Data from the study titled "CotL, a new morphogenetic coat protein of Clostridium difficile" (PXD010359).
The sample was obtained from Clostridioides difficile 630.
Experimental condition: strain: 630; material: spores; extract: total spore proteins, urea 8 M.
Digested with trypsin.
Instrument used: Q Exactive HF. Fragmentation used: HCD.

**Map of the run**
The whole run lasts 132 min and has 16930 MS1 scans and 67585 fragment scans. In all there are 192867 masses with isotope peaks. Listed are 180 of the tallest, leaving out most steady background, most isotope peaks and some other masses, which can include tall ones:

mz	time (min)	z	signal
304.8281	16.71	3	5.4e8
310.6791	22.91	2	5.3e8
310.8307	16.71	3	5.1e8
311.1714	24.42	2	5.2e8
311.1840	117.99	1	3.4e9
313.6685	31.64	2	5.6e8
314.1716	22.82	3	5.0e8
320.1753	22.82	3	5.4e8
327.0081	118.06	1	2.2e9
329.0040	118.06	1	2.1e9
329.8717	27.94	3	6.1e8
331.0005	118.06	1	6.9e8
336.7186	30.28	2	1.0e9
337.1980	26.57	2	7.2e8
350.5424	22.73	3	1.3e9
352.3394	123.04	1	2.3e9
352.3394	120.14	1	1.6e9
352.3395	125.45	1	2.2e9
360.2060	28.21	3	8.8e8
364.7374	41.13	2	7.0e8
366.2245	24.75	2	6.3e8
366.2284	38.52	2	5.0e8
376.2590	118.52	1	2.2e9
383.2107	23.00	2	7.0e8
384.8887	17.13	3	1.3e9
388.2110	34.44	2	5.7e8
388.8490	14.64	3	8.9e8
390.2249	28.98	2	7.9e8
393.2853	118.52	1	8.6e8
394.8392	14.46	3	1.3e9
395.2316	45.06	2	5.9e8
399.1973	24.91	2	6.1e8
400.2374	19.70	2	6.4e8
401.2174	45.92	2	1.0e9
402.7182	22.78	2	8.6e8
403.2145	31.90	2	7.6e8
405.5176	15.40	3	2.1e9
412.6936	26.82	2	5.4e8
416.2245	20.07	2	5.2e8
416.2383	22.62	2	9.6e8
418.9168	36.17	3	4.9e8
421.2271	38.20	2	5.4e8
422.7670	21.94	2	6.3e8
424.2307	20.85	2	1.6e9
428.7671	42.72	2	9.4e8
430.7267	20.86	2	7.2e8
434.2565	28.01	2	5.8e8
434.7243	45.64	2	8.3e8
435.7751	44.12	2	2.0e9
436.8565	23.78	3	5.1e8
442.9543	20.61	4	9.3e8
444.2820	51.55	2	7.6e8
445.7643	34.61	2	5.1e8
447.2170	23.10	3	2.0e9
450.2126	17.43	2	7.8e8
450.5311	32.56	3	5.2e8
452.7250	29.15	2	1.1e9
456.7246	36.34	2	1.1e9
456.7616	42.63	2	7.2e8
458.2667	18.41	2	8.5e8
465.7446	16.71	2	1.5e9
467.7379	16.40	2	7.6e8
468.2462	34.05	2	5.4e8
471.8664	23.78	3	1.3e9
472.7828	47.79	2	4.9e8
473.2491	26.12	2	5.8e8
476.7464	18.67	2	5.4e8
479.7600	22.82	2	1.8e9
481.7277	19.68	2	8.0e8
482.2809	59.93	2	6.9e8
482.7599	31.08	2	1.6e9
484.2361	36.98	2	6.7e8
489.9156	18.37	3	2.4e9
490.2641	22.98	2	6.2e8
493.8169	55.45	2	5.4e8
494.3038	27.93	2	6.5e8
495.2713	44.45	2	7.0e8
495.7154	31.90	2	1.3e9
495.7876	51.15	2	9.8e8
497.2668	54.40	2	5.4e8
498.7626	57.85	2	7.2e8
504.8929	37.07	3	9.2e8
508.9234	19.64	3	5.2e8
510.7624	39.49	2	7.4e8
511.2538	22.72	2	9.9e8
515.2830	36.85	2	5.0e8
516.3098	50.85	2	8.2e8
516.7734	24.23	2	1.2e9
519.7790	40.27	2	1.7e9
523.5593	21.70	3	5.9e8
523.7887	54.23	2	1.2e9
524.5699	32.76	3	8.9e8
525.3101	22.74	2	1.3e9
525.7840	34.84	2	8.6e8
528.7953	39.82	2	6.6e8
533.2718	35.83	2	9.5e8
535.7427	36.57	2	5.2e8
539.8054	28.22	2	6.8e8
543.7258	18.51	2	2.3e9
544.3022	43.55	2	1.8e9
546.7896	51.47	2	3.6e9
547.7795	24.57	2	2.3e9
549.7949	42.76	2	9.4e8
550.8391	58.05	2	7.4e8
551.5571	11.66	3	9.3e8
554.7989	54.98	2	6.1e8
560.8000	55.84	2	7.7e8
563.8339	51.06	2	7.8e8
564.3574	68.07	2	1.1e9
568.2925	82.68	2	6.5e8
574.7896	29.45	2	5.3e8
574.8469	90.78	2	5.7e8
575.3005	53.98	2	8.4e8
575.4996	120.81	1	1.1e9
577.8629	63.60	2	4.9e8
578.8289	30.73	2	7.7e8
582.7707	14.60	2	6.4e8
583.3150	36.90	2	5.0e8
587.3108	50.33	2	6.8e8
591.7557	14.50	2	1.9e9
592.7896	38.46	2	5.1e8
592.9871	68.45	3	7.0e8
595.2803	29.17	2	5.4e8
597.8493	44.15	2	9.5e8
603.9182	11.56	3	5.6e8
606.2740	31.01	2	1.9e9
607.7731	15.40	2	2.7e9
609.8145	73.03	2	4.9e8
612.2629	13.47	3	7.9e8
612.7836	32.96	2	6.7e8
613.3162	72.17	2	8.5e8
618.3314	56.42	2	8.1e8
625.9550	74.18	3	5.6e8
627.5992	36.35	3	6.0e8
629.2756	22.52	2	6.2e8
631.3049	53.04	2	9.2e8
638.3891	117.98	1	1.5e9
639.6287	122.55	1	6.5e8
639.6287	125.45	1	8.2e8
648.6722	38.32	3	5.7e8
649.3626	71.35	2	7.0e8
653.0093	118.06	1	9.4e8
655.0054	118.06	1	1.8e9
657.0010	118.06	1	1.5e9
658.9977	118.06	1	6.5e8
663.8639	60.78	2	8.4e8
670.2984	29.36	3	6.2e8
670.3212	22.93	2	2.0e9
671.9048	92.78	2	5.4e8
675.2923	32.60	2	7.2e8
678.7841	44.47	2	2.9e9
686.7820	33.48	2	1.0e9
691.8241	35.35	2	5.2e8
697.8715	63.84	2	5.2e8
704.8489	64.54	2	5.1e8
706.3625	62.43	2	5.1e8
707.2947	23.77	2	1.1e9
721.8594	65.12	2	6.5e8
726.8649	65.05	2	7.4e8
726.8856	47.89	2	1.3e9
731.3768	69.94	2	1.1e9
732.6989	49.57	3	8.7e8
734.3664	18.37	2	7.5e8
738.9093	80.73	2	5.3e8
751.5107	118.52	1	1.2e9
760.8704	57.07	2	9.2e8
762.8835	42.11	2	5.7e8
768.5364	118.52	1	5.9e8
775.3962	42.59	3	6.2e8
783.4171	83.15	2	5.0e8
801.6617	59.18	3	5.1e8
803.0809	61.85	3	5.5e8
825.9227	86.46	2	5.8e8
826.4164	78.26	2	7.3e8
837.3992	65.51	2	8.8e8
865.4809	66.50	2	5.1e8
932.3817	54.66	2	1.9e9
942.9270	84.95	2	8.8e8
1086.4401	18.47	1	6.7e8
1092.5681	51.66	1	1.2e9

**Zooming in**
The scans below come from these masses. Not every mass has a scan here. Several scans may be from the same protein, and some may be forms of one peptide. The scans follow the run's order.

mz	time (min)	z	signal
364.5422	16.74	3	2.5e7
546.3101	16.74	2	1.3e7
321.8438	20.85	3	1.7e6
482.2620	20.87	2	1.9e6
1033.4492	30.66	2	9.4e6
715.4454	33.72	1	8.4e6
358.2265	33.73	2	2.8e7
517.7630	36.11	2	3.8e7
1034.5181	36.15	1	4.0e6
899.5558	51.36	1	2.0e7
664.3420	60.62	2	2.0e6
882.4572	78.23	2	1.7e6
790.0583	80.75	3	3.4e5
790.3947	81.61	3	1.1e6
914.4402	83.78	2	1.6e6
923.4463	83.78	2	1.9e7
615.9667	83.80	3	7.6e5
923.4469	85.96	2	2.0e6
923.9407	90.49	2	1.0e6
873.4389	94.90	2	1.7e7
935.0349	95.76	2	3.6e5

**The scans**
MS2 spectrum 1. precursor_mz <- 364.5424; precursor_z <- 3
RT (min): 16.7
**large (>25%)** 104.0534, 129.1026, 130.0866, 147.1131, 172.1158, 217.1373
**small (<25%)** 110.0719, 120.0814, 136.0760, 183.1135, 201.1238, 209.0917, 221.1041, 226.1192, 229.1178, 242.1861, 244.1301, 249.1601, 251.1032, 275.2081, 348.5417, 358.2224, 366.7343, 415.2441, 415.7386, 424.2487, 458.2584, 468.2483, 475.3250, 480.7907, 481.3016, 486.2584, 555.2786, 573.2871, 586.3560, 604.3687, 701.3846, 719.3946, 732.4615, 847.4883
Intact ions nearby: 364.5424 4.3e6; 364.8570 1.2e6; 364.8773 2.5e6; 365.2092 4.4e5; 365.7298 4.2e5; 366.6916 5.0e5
Annotated peaks: 147.1131 = y(1) +K; 275.2081 = y(2) +K; 475.3250 = y(4) +SL; 604.3687 = y(5) +E; 732.4615 = y(6) +K; 366.7343 = y(6)(2+); 847.4883 = y(7) +D; 424.2487 = y(7)(2+); 480.7907 = y(8)(2+) +I; 129.1026 = y(1)-H2O; 130.0866 = y(1)-NH3; 586.3560 = y(5)-H2O; 358.2224 = y(6)-NH3(2+); 415.2441 = y(7)-H2O(2+); 415.7386 = y(7)-NH3(2+); 217.1373 = a(2); 183.1135 = SL-H2O internal; 201.1238 = SL internal; 229.1178 = ID internal; 242.1861 = LK internal; 244.1301 = DK internal; 458.2584 = KESL internal; 486.2584 = IDKE internal; 104.0534 = immonium M
Candidate sequences:
#1 MIDKESLKK (99%)

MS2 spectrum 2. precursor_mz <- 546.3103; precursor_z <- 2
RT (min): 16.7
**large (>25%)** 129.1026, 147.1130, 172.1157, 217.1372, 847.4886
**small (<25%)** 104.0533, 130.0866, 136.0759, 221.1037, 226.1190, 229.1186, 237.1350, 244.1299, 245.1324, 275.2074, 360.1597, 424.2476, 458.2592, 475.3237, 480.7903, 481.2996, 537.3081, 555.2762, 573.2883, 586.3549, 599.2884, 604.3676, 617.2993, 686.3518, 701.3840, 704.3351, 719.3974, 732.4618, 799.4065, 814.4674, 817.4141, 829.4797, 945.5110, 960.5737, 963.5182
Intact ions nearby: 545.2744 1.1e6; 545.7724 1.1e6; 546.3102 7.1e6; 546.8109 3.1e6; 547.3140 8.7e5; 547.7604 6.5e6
Same neutral mass as scan 1, at another charge and at about the same time. Recurring here: that scan's y(1), y(2), y(4), y(5), y(6), y(7), y(7)(2+) and y(8)(2+).
Annotated peaks: 147.1130 = y(1) +K; 275.2074 = y(2) +K; 475.3237 = y(4) +SL; 604.3676 = y(5) +E; 732.4618 = y(6) +K; 847.4886 = y(7) +D; 424.2476 = y(7)(2+); 960.5737 = y(8) +I; 480.7903 = y(8)(2+); 245.1324 = b(2) +MI; 360.1597 = b(3) +D; 617.2993 = b(5) +KE; 704.3351 = b(6) +S; 817.4141 = b(7) +L; 945.5110 = b(8) +K; 129.1026 = y(1)-H2O; 130.0866 = y(1)-NH3; 586.3549 = y(5)-H2O; 829.4797 = y(7)-H2O; 599.2884 = b(5)-H2O; 799.4065 = b(7)-H2O; 217.1372 = a(2); 537.3081 = p-H2O(2+); 229.1186 = ID internal; 244.1299 = DK internal; 458.2592 = KESL internal; 104.0533 = immonium M
Candidate sequences:
#1 MIDKESLKK (99%)

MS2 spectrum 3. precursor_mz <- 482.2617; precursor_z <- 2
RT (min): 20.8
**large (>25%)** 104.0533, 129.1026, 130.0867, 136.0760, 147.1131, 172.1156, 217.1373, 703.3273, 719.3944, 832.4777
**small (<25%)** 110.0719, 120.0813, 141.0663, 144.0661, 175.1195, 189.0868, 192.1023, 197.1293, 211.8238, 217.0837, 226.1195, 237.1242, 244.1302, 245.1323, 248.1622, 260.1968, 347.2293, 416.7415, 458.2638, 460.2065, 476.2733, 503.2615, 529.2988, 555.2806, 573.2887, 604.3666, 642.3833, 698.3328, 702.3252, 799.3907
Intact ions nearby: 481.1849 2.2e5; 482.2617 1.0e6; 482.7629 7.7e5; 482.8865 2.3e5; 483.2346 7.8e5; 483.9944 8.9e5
Relative to scan 1, this peptide measures about 128.10 Da lighter. The peaks in common include scan 1's y(1). Shifted by that mass, divided by the ion's charge: that scan's y(4) to 347.2293 (y(3) here), y(5) to 476.2733 (y(4) here), y(6) to 604.3666 (y(5) here), y(7) to 719.3944 (y(6) here), y(8)(2+) to 416.7415 (y(7)(2+) here).
Annotated peaks: 147.1131 = y(1) +K; 260.1968 = y(2) +L; 347.2293 = y(3) +S; 476.2733 = y(4) +E; 604.3666 = y(5) +K; 719.3944 = y(6) +D; 832.4777 = y(7) +I; 416.7415 = y(7)(2+); 245.1323 = b(2) +MI; 129.1026 = y(1)-H2O; 130.0867 = y(1)-NH3; 458.2638 = y(4)-H2O; 217.1373 = a(2); 189.0868 = ES-CO internal; 217.0837 = ES internal; 244.1302 = DK internal; 460.2065 = DKES internal; 104.0533 = immonium M
Candidate sequences:
#1 MIDKESLK (99%)

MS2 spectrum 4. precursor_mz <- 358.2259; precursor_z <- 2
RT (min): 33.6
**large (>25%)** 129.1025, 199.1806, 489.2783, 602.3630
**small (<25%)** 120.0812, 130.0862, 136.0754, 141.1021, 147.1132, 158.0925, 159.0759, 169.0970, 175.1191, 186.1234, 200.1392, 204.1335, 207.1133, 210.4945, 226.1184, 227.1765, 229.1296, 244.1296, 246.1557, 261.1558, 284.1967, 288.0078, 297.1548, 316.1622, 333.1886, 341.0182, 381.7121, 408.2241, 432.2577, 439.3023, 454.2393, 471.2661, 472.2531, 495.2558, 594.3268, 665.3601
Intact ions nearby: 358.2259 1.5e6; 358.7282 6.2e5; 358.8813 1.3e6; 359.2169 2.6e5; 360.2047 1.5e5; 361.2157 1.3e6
Annotated peaks: 175.1191 = y(1) +R; 246.1557 = y(2) +A; 333.1886 = y(3) +S; 432.2577 = y(4) +V; 489.2783 = y(5) +G; 602.3630 = y(6) +L; 227.1765 = b(2) +IL; 284.1967 = b(3) +G; 158.0925 = y(1)-NH3; 229.1296 = y(2)-NH3; 316.1622 = y(3)-NH3; 471.2661 = y(5)-H2O; 472.2531 = y(5)-NH3; 199.1806 = a(2); 159.0759 = SA internal; 226.1184 = GVS-H2O internal; 244.1296 = GVS internal
Candidate sequences:
#1 ILGVSAR (99%)
Apparently also in the isolation window: IAKPAVSFGGK (3+, m/z 358.88): 147.1132 = y(1); 204.1335 = y(2); 261.1558 = y(3); 408.2241 = y(4); 495.2558 = y(5); 594.3268 = y(6); 665.3601 = y(7)

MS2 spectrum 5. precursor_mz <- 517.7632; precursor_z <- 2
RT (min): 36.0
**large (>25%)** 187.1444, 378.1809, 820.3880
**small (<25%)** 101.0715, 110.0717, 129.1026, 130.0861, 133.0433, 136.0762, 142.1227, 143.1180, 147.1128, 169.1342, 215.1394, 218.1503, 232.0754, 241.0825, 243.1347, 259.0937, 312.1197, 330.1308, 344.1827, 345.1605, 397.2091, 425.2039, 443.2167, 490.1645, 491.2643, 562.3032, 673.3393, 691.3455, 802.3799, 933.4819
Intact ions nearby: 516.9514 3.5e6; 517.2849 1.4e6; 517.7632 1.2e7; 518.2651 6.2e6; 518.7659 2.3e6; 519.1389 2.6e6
Annotated peaks: 147.1128 = y(1) +K; 218.1503 = y(2) +A; 378.1809 = y(3) +C[Carbamidomethyl]; 491.2643 = y(4) +I; 562.3032 = y(5) +A; 691.3455 = y(6) +E; 820.3880 = y(7) +E; 215.1394 = b(2) +TL; 344.1827 = b(3) +E; 129.1026 = y(1)-H2O; 130.0861 = y(1)-NH3; 673.3393 = y(6)-H2O; 802.3799 = y(7)-H2O; 187.1444 = a(2); 232.0754 = C[Carbamidomethyl]A internal; 241.0825 = EE-H2O internal; 243.1347 = LE internal; 259.0937 = EE internal; 312.1197 = EEA-H2O internal; 330.1308 = EEA internal; 345.1605 = AIC[Carbamidomethyl] internal; 443.2167 = LEEA internal; 133.0433 = immonium C(cam)
Candidate sequences:
#1 TLEEAIC[Carbamidomethyl]AK (99%)

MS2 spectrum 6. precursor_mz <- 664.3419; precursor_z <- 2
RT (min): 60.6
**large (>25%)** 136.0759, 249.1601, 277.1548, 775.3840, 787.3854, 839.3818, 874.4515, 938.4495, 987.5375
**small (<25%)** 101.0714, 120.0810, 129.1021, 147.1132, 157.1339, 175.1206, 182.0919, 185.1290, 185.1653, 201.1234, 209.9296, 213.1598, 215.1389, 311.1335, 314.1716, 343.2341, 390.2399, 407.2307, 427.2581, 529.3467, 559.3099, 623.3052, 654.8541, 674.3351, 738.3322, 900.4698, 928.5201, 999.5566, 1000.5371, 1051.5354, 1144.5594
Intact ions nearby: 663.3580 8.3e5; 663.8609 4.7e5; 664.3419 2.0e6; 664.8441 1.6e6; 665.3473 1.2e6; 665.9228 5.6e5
Annotated peaks: 147.1132 = y(1) +K; 407.2307 = y(3) +M[Oxidation]L; 623.3052 = y(5) +SE; 738.3322 = y(6) +D; 839.3818 = y(7) +T; 938.4495 = y(8) +V; 1051.5354 = y(9) +L; 277.1548 = b(2) +LY; 390.2399 = b(3) +L; 129.1021 = y(1)-H2O; 343.2341 = y(3)-CH4SO; 559.3099 = y(5)-CH4SO; 674.3351 = y(6)-CH4SO; 775.3840 = y(7)-CH4SO; 874.4515 = y(8)-CH4SO; 987.5375 = y(9)-CH4SO; 249.1601 = a(2); 185.1653 = LV-CO internal; 201.1234 = VT internal; 213.1598 = LV internal; 136.0759 = immonium Y
Candidate sequences:
#1 LYLVTDSEM[Oxidation]LK (99%)
Apparently also in the isolation window: LAEIIPEEDAVK (2+, m/z 663.86): 185.1290 = b(2); 314.1716 = b(3); 427.2581 = b(4); 787.3854 = y(7); 900.4698 = y(8)

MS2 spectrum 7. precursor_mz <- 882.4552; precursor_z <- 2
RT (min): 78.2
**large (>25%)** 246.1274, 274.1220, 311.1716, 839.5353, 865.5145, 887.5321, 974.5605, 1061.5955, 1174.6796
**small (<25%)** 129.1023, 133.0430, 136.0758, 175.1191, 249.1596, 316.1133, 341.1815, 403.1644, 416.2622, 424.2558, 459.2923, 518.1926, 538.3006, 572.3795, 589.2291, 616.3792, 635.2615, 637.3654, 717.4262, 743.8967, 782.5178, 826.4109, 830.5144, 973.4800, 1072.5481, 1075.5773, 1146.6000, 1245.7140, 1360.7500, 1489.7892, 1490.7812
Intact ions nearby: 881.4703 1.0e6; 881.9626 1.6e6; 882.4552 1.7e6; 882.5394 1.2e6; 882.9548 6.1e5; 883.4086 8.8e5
Annotated peaks: 175.1191 = y(1) +R; 416.2622 = y(3) +QL; 616.3792 = y(5) +TV; 717.4262 = y(6) +T; 830.5144 = y(7) +I; 887.5321 = y(8) +G; 974.5605 = y(9) +S; 1061.5955 = y(10) +S; 1174.6796 = y(11) +I; 1245.7140 = y(12) +A; 1360.7500 = y(13) +D; 1489.7892 = y(14) +E; 274.1220 = b(2) +C[Carbamidomethyl]L; 403.1644 = b(3) +E; 518.1926 = b(4) +D; 589.2291 = b(5) +A; 133.0430 = a(1); 246.1274 = a(2); 316.1133 = EDA internal; 1490.7812 = y(14) 13C
Candidate sequences:
#1 C[Carbamidomethyl]LEDAISSGITTVQLR with an M+1 precursor (65%)
#2 C[Carbamidomethyl]IEDAISSGITTVQLR with an M+1 precursor (35%)
The I/L forms fit the peaks equally well.

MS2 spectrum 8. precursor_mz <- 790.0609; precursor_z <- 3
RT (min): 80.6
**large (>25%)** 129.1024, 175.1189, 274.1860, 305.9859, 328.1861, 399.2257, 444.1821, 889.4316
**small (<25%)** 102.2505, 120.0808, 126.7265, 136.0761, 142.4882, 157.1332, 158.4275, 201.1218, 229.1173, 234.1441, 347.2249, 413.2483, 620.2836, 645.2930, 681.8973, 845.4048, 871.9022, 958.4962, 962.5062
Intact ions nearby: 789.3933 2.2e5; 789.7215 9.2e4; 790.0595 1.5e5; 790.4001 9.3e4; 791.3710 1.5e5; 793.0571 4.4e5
Annotated peaks: 175.1189 = y(1) +R; 274.1860 = y(2) +V; 889.4316 = y(8); 871.9022 = y(16)(2+); 328.1861 = b(3) +VDI; 399.2257 = b(4) +A
Candidate sequences:
#1 VDIALIC[Carbamidomethyl]DADGVHVGQSDIDVR with an M+1 precursor (90%)

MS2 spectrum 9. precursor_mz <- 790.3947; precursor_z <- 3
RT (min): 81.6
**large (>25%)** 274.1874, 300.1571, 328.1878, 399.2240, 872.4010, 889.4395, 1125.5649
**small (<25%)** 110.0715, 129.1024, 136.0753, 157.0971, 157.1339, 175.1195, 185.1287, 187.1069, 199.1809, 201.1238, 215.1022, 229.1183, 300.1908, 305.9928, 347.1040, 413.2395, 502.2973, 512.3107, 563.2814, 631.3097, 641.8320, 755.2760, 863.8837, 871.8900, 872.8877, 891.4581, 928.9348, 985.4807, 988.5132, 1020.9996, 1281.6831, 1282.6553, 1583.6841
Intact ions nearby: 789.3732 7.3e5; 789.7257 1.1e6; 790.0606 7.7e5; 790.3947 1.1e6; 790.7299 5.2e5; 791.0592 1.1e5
Annotated peaks: 175.1195 = y(1) +R; 274.1874 = y(2) +V; 502.2973 = y(4) +ID; 889.4395 = y(8); 988.5132 = y(9) +V; 1125.5649 = y(10) +H; 563.2814 = y(10)(2+); 871.8900 = y(16)(2+); 215.1022 = b(2) +VD; 328.1878 = b(3) +I; 399.2240 = b(4) +A; 512.3107 = b(5) +L; 300.1571 = y(5)-H2O(2+); 872.4010 = y(8)-NH3; 187.1069 = a(2); 300.1908 = a(3); 129.1024 = GV-CO internal; 157.0971 = GV internal; 157.1339 = IA-CO internal; 185.1287 = IA internal; 201.1238 = DI-CO internal; 229.1183 = DI internal; 347.1040 = C[Carbamidomethyl]DA internal; 413.2395 = DIAL internal; 110.0715 = immonium H
Candidate sequences:
#1 VDIALIC[Carbamidomethyl]DADGVHVGQSDIDVR with an M+2 precursor (99%)

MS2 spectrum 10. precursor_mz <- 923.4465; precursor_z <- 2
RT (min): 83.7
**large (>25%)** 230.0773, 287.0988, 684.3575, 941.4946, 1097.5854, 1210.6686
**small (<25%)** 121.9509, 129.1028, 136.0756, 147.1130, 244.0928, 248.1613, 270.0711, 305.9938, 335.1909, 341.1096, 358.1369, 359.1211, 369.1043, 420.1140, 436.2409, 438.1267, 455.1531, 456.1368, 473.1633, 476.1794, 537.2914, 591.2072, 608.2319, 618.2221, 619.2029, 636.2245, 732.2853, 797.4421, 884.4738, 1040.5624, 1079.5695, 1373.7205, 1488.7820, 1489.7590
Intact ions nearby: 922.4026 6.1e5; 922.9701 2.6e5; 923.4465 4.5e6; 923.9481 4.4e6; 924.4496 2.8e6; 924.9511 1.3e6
Annotated peaks: 147.1130 = y(1) +K; 248.1613 = y(2) +T; 335.1909 = y(3) +S; 436.2409 = y(4) +T; 537.2914 = y(5) +T; 684.3575 = y(6) +F; 797.4421 = y(7) +I; 884.4738 = y(8) +S; 941.4946 = y(9) +G; 1040.5624 = y(10) +V; 1097.5854 = y(11) +G; 1210.6686 = y(12) +L; 1373.7205 = y(13) +Y; 230.0773 = b(2) +ND; 287.0988 = b(3) +G; 358.1369 = b(4) +A; 473.1633 = b(5) +D; 636.2245 = b(6) +Y; 129.1028 = y(1)-H2O; 1079.5695 = y(11)-H2O; 270.0711 = b(3)-NH3; 341.1096 = b(4)-NH3; 455.1531 = b(5)-H2O; 456.1368 = b(5)-NH3; 618.2221 = b(6)-H2O; 619.2029 = b(6)-NH3; 732.2853 = b(7)-NH3; 608.2319 = a(6); 244.0928 = DGA internal; 359.1211 = DGAD internal; 136.0756 = immonium Y
Candidate sequences:
#1 NDGADYLGVGSIFTTSTK (99%)

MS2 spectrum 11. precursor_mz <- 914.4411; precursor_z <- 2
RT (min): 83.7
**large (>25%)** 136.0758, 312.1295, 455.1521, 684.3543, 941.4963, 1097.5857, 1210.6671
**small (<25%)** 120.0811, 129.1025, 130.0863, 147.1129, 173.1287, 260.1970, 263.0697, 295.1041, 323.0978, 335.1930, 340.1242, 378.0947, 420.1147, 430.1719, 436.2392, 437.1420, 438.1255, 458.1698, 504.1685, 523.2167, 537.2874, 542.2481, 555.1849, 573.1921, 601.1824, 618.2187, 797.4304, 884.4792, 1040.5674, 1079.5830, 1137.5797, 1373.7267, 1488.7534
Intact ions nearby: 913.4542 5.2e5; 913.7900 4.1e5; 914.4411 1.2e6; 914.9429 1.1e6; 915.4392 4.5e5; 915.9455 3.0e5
Compared with scan 10, this peptide measures about 18.01 Da lighter. Recurring here: scan 10's y(6), y(7), y(8), y(9), y(10), y(11), y(12) and y(13). Shifted by that mass: scan 10's b(4) to 340.1242, b(5) to 455.1521, b(6) to 618.2187.
Annotated peaks: 147.1129 = y(1) +K; 335.1930 = y(3) +ST; 436.2392 = y(4) +T; 537.2874 = y(5) +T; 684.3543 = y(6) +F; 797.4304 = y(7) +I; 884.4792 = y(8) +S; 941.4963 = y(9) +G; 1040.5674 = y(10) +V; 1097.5857 = y(11) +G; 1210.6671 = y(12) +L; 1373.7267 = y(13) +Y; 1488.7534 = y(14) +D; 340.1242 = b(4); 455.1521 = b(5) +D; 618.2187 = b(6) +Y; 129.1025 = y(1)-H2O; 130.0863 = y(1)-NH3; 1079.5830 = y(11)-H2O; 323.0978 = b(4)-NH3; 437.1420 = b(5)-H2O; 438.1255 = b(5)-NH3; 601.1824 = b(6)-NH3; 312.1295 = a(4); 120.0811 = immonium F; 136.0758 = immonium Y
Candidate sequences:
#1 ND[Dehydrated]GADYLGVGSIFTTSTK (85%)

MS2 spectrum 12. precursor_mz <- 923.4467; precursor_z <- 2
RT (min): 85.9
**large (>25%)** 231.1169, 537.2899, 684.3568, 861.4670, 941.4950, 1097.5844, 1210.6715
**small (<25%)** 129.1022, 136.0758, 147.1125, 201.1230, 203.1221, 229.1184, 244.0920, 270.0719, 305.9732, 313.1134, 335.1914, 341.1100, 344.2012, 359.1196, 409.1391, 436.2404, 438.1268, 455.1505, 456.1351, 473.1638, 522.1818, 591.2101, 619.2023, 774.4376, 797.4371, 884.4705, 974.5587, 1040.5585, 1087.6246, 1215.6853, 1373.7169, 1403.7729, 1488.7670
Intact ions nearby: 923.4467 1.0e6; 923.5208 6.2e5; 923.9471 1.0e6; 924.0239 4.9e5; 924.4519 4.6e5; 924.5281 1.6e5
The same precursor as scan 10, but 2 min later. Recurring here: scan 10's y(6), y(7), y(8), y(9), y(10), y(11), y(12) and y(13).
Annotated peaks: 147.1125 = y(1) +K; 335.1914 = y(3) +ST; 436.2404 = y(4) +T; 537.2899 = y(5) +T; 684.3568 = y(6) +F; 797.4371 = y(7) +I; 884.4705 = y(8) +S; 941.4950 = y(9) +G; 1040.5585 = y(10) +V; 1097.5844 = y(11) +G; 1210.6715 = y(12) +L; 1373.7169 = y(13) +Y; 1488.7670 = y(14) +D; 473.1638 = b(5); 129.1022 = y(1)-H2O; 270.0719 = b(3)-NH3; 341.1100 = b(4)-NH3; 455.1505 = b(5)-H2O; 456.1351 = b(5)-NH3; 619.2023 = b(6)-NH3; 201.1230 = SI internal; 244.0920 = DGA internal; 359.1196 = DGAD internal; 136.0758 = immonium Y
Candidate sequences:
#1 NDGADYLGVGSIFTTSTK (99%)

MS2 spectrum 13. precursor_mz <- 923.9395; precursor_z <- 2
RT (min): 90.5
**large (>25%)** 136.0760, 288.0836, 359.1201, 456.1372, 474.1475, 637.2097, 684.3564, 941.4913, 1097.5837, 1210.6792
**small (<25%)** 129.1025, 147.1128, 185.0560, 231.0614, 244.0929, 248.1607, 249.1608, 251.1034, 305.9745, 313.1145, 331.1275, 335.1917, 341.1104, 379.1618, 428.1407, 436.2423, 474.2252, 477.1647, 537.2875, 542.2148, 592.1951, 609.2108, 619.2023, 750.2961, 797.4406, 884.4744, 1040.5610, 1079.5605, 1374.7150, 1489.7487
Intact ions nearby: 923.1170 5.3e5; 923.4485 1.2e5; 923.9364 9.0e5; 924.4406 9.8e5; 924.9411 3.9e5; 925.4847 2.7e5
Against scan 12, this peptide measures about 0.99 Da heavier. Shared peaks include scan 12's y(5), y(6), y(7), y(8), y(9), y(10), y(11) and y(12). Moved by the same mass: that scan's b(5) to 474.1475.
Annotated peaks: 147.1128 = y(1) +K; 248.1607 = y(2) +T; 335.1917 = y(3) +S; 436.2423 = y(4) +T; 537.2875 = y(5) +T; 684.3564 = y(6) +F; 797.4406 = y(7) +I; 884.4744 = y(8) +S; 941.4913 = y(9) +G; 1040.5610 = y(10) +V; 1097.5837 = y(11) +G; 1210.6792 = y(12) +L; 231.0614 = b(2) +N[Deamidated]D; 288.0836 = b(3) +G; 359.1201 = b(4) +A; 474.1475 = b(5) +D; 637.2097 = b(6) +Y; 750.2961 = b(7) +L; 129.1025 = y(1)-H2O; 341.1104 = b(4)-H2O; 456.1372 = b(5)-H2O; 619.2023 = b(6)-H2O; 331.1275 = a(4); 609.2108 = a(6); 244.0929 = DGA internal; 136.0760 = immonium Y
Candidate sequences:
#1 N[Deamidated]DGADYLGVGSIFTTSTK (99%)

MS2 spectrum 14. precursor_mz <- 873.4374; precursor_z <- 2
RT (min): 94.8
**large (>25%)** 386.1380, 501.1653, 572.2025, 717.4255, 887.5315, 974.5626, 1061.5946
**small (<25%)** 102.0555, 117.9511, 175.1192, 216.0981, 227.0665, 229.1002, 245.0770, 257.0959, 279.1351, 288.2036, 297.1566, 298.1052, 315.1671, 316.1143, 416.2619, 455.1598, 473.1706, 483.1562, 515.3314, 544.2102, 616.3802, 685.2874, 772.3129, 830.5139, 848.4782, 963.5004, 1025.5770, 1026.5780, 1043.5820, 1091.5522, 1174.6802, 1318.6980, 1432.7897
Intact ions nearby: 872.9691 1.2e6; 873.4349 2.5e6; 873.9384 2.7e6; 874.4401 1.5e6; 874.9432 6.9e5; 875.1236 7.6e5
Annotated peaks: 175.1192 = y(1) +R; 288.2036 = y(2) +L; 416.2619 = y(3) +Q; 515.3314 = y(4) +V; 616.3802 = y(5) +T; 717.4255 = y(6) +T; 830.5139 = y(7) +I; 887.5315 = y(8) +G; 974.5626 = y(9) +S; 1061.5946 = y(10) +S; 1174.6802 = y(11) +I; 257.0959 = b(2) +C[Pyro-carbamidomethyl]L; 386.1380 = b(3) +E; 501.1653 = b(4) +D; 572.2025 = b(5) +A; 685.2874 = b(6) +I; 772.3129 = b(7) +S; 1043.5820 = y(10)-H2O; 483.1562 = b(4)-H2O; 229.1002 = a(2); 473.1706 = a(4); 544.2102 = a(5); 227.0665 = ED-H2O internal; 245.0770 = ED internal; 298.1052 = EDA-H2O internal; 316.1143 = EDA internal; 102.0555 = immonium E
Candidate sequences:
#1 C[Pyro-carbamidomethyl]LEDAISSGITTVQLR (50%)
#2 C[Pyro-carbamidomethyl]IEDAISSGITTVQLR (25%)
The I/L forms fit the peaks equally well.

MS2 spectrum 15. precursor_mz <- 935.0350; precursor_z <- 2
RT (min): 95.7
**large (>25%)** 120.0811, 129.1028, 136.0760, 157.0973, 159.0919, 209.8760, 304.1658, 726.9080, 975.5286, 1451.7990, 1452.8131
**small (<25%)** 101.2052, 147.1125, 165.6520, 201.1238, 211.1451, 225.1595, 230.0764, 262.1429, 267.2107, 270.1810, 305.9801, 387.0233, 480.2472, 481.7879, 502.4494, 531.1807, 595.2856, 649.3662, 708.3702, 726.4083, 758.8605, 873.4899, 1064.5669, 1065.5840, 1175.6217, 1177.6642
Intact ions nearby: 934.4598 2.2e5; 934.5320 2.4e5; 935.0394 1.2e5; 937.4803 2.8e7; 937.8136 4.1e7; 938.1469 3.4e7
Annotated peaks: no ion series assigned
Candidate sequences: unassigned

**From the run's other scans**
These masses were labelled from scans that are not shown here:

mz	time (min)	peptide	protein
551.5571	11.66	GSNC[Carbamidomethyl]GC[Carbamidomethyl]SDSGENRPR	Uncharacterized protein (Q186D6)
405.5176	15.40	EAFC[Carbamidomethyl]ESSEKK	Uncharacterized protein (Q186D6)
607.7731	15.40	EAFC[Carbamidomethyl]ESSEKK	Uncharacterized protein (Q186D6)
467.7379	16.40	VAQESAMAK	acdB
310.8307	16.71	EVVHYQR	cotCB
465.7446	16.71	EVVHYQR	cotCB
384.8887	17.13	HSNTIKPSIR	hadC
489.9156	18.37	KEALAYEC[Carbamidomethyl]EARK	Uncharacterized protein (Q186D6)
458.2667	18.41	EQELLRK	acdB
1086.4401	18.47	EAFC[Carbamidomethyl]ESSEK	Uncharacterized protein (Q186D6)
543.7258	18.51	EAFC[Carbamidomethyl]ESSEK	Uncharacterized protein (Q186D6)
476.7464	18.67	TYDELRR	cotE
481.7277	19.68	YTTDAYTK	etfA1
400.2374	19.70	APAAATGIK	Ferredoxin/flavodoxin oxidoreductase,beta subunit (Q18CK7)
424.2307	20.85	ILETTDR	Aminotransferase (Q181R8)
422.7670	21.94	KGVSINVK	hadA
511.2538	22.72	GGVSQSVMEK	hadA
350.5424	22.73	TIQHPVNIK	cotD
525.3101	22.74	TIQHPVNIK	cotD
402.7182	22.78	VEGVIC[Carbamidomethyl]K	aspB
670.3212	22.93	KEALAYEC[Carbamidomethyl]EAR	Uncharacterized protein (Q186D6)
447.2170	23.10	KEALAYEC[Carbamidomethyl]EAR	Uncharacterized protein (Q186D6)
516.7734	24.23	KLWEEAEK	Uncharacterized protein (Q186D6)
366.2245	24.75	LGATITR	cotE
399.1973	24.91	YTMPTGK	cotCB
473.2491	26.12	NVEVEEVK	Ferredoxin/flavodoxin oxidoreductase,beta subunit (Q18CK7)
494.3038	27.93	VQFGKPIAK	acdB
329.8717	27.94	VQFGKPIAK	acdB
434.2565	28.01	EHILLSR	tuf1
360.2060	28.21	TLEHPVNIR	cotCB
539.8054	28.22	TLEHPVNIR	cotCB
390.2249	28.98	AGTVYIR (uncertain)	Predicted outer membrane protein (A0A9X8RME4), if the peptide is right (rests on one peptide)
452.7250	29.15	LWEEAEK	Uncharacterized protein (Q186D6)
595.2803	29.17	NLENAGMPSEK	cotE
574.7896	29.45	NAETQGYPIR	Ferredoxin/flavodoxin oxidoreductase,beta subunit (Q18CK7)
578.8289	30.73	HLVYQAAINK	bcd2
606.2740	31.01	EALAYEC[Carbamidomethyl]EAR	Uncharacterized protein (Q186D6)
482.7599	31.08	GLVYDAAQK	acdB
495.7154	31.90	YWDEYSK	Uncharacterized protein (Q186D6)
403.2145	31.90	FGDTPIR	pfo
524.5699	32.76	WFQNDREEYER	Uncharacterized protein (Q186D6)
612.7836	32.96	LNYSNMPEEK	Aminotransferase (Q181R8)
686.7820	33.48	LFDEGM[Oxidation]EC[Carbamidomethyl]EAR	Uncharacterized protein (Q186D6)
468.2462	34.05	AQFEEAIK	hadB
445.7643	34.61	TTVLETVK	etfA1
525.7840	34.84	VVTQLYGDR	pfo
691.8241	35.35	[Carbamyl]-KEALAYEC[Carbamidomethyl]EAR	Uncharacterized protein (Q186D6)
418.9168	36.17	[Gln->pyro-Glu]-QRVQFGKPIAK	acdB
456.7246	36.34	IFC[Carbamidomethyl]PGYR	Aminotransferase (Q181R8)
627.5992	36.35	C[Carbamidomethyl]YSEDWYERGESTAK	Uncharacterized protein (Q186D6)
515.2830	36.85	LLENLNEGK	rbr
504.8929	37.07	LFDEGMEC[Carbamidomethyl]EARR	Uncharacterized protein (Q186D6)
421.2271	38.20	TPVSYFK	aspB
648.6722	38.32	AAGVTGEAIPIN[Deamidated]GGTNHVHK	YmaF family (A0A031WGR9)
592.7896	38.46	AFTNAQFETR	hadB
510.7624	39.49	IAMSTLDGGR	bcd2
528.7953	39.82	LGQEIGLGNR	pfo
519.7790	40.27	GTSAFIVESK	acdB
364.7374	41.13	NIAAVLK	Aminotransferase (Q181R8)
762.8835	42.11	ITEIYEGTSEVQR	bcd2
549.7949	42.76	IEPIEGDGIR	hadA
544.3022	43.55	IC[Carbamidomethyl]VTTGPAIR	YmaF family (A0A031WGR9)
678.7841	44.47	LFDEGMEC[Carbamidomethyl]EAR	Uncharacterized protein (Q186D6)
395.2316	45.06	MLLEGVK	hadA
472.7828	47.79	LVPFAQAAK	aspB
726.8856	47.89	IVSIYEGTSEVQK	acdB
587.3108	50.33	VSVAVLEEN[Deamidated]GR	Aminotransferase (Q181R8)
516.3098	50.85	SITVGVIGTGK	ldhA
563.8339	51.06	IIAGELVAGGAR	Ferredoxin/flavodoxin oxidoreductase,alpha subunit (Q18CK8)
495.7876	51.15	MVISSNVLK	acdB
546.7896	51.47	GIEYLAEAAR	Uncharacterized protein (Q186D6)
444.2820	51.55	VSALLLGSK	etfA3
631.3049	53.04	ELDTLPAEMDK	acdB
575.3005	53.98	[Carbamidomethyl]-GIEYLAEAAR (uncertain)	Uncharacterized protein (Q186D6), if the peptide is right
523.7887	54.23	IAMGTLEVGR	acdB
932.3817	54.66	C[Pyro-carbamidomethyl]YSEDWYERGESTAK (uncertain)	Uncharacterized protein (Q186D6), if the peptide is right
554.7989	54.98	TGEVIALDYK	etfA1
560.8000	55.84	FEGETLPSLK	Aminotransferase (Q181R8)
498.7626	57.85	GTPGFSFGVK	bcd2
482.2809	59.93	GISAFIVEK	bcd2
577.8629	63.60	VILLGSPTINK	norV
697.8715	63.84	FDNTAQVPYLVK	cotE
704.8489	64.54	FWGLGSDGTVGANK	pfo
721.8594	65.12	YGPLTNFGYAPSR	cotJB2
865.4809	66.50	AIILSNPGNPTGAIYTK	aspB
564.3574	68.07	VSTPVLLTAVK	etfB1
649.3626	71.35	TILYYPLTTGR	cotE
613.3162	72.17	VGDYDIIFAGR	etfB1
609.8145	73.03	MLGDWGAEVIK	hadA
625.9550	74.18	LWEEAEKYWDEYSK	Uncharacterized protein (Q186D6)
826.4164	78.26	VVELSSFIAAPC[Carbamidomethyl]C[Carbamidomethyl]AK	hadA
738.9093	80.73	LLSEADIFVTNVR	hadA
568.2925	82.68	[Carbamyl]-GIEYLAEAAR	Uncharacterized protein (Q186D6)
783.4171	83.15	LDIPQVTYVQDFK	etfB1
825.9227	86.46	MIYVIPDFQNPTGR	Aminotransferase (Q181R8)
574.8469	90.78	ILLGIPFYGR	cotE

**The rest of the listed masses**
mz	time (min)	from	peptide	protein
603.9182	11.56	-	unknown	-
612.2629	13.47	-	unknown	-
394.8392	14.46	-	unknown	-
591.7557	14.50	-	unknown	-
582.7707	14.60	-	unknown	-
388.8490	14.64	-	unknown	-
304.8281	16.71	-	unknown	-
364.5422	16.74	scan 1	MIDKESLKK	thiE
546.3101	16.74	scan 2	MIDKESLKK	thiE
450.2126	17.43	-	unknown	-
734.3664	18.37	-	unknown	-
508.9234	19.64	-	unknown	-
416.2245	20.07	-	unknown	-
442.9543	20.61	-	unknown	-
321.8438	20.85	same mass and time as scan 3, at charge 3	MIDKESLK	thiE
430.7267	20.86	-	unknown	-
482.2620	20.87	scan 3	MIDKESLK	thiE
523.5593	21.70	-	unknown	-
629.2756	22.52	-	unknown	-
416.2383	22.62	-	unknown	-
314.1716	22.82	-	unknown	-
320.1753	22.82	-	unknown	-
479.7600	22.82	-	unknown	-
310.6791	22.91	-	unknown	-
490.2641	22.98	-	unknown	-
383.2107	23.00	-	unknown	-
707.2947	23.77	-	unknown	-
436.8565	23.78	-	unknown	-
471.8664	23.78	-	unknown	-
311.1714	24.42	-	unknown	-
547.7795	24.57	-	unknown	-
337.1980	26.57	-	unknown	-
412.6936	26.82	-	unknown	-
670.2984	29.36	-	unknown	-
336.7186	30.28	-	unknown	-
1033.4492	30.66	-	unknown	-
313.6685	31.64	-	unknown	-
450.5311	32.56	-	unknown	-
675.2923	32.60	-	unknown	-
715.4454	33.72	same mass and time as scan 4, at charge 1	ILGVSAR	thiE
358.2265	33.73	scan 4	ILGVSAR	thiE
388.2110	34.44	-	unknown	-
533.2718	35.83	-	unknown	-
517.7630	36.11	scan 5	TLEEAIC[Carbamidomethyl]AK	thiE
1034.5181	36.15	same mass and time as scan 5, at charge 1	TLEEAIC[Carbamidomethyl]AK	thiE
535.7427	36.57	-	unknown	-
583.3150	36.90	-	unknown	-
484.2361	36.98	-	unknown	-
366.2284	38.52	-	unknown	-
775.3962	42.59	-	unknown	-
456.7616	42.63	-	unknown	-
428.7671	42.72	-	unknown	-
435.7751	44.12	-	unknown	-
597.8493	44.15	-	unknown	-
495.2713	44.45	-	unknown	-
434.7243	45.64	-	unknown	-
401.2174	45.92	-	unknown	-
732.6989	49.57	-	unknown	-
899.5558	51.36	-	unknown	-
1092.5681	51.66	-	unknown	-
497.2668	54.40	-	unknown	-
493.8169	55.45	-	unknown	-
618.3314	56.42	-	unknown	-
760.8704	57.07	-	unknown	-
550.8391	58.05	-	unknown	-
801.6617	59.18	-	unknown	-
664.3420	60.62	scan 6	LYLVTDSEM[Oxidation]LK	thiE
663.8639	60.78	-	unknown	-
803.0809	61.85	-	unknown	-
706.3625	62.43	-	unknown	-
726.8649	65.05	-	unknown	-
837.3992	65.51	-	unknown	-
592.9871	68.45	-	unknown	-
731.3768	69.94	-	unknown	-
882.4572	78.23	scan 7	C[Carbamidomethyl]LEDAISSGITTVQLR with an M+1 precursor (I or L uncertain)	thiE
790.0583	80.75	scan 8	VDIALIC[Carbamidomethyl]DADGVHVGQSDIDVR with an M+1 precursor	thiE
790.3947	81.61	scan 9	VDIALIC[Carbamidomethyl]DADGVHVGQSDIDVR with an M+2 precursor	thiE
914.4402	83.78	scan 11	ND[Dehydrated]GADYLGVGSIFTTSTK	thiE
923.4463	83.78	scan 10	NDGADYLGVGSIFTTSTK	thiE
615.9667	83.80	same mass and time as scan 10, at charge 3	NDGADYLGVGSIFTTSTK	thiE
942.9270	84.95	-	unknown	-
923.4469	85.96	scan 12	NDGADYLGVGSIFTTSTK	thiE
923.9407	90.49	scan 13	N[Deamidated]DGADYLGVGSIFTTSTK	thiE
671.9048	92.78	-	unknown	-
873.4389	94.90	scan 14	C[Pyro-carbamidomethyl]LEDAISSGITTVQLR (only a guess)	thiE, if the peptide is right
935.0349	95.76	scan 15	unknown	-
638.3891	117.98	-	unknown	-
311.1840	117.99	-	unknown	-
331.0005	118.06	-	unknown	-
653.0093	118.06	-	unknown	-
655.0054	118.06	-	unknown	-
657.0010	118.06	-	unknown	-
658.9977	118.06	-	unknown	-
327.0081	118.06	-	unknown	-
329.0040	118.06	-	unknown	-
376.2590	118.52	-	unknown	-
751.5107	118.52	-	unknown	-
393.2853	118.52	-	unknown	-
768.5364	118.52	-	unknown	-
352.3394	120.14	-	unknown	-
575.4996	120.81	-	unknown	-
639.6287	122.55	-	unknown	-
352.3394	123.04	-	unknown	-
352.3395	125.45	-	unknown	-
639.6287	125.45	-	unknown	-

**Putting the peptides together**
- Scans 1, 2, 3, 4, 5, 6, 7, 8, 9, 10, 11, 12 and 13: 8 peptides of Thiamine-phosphate synthase (thiE, Q186F8). These scans cover residues 1-9, 13-23, 30-45, 78-99 and 110-143 of its 210 residues. Scan 14 may belong here too.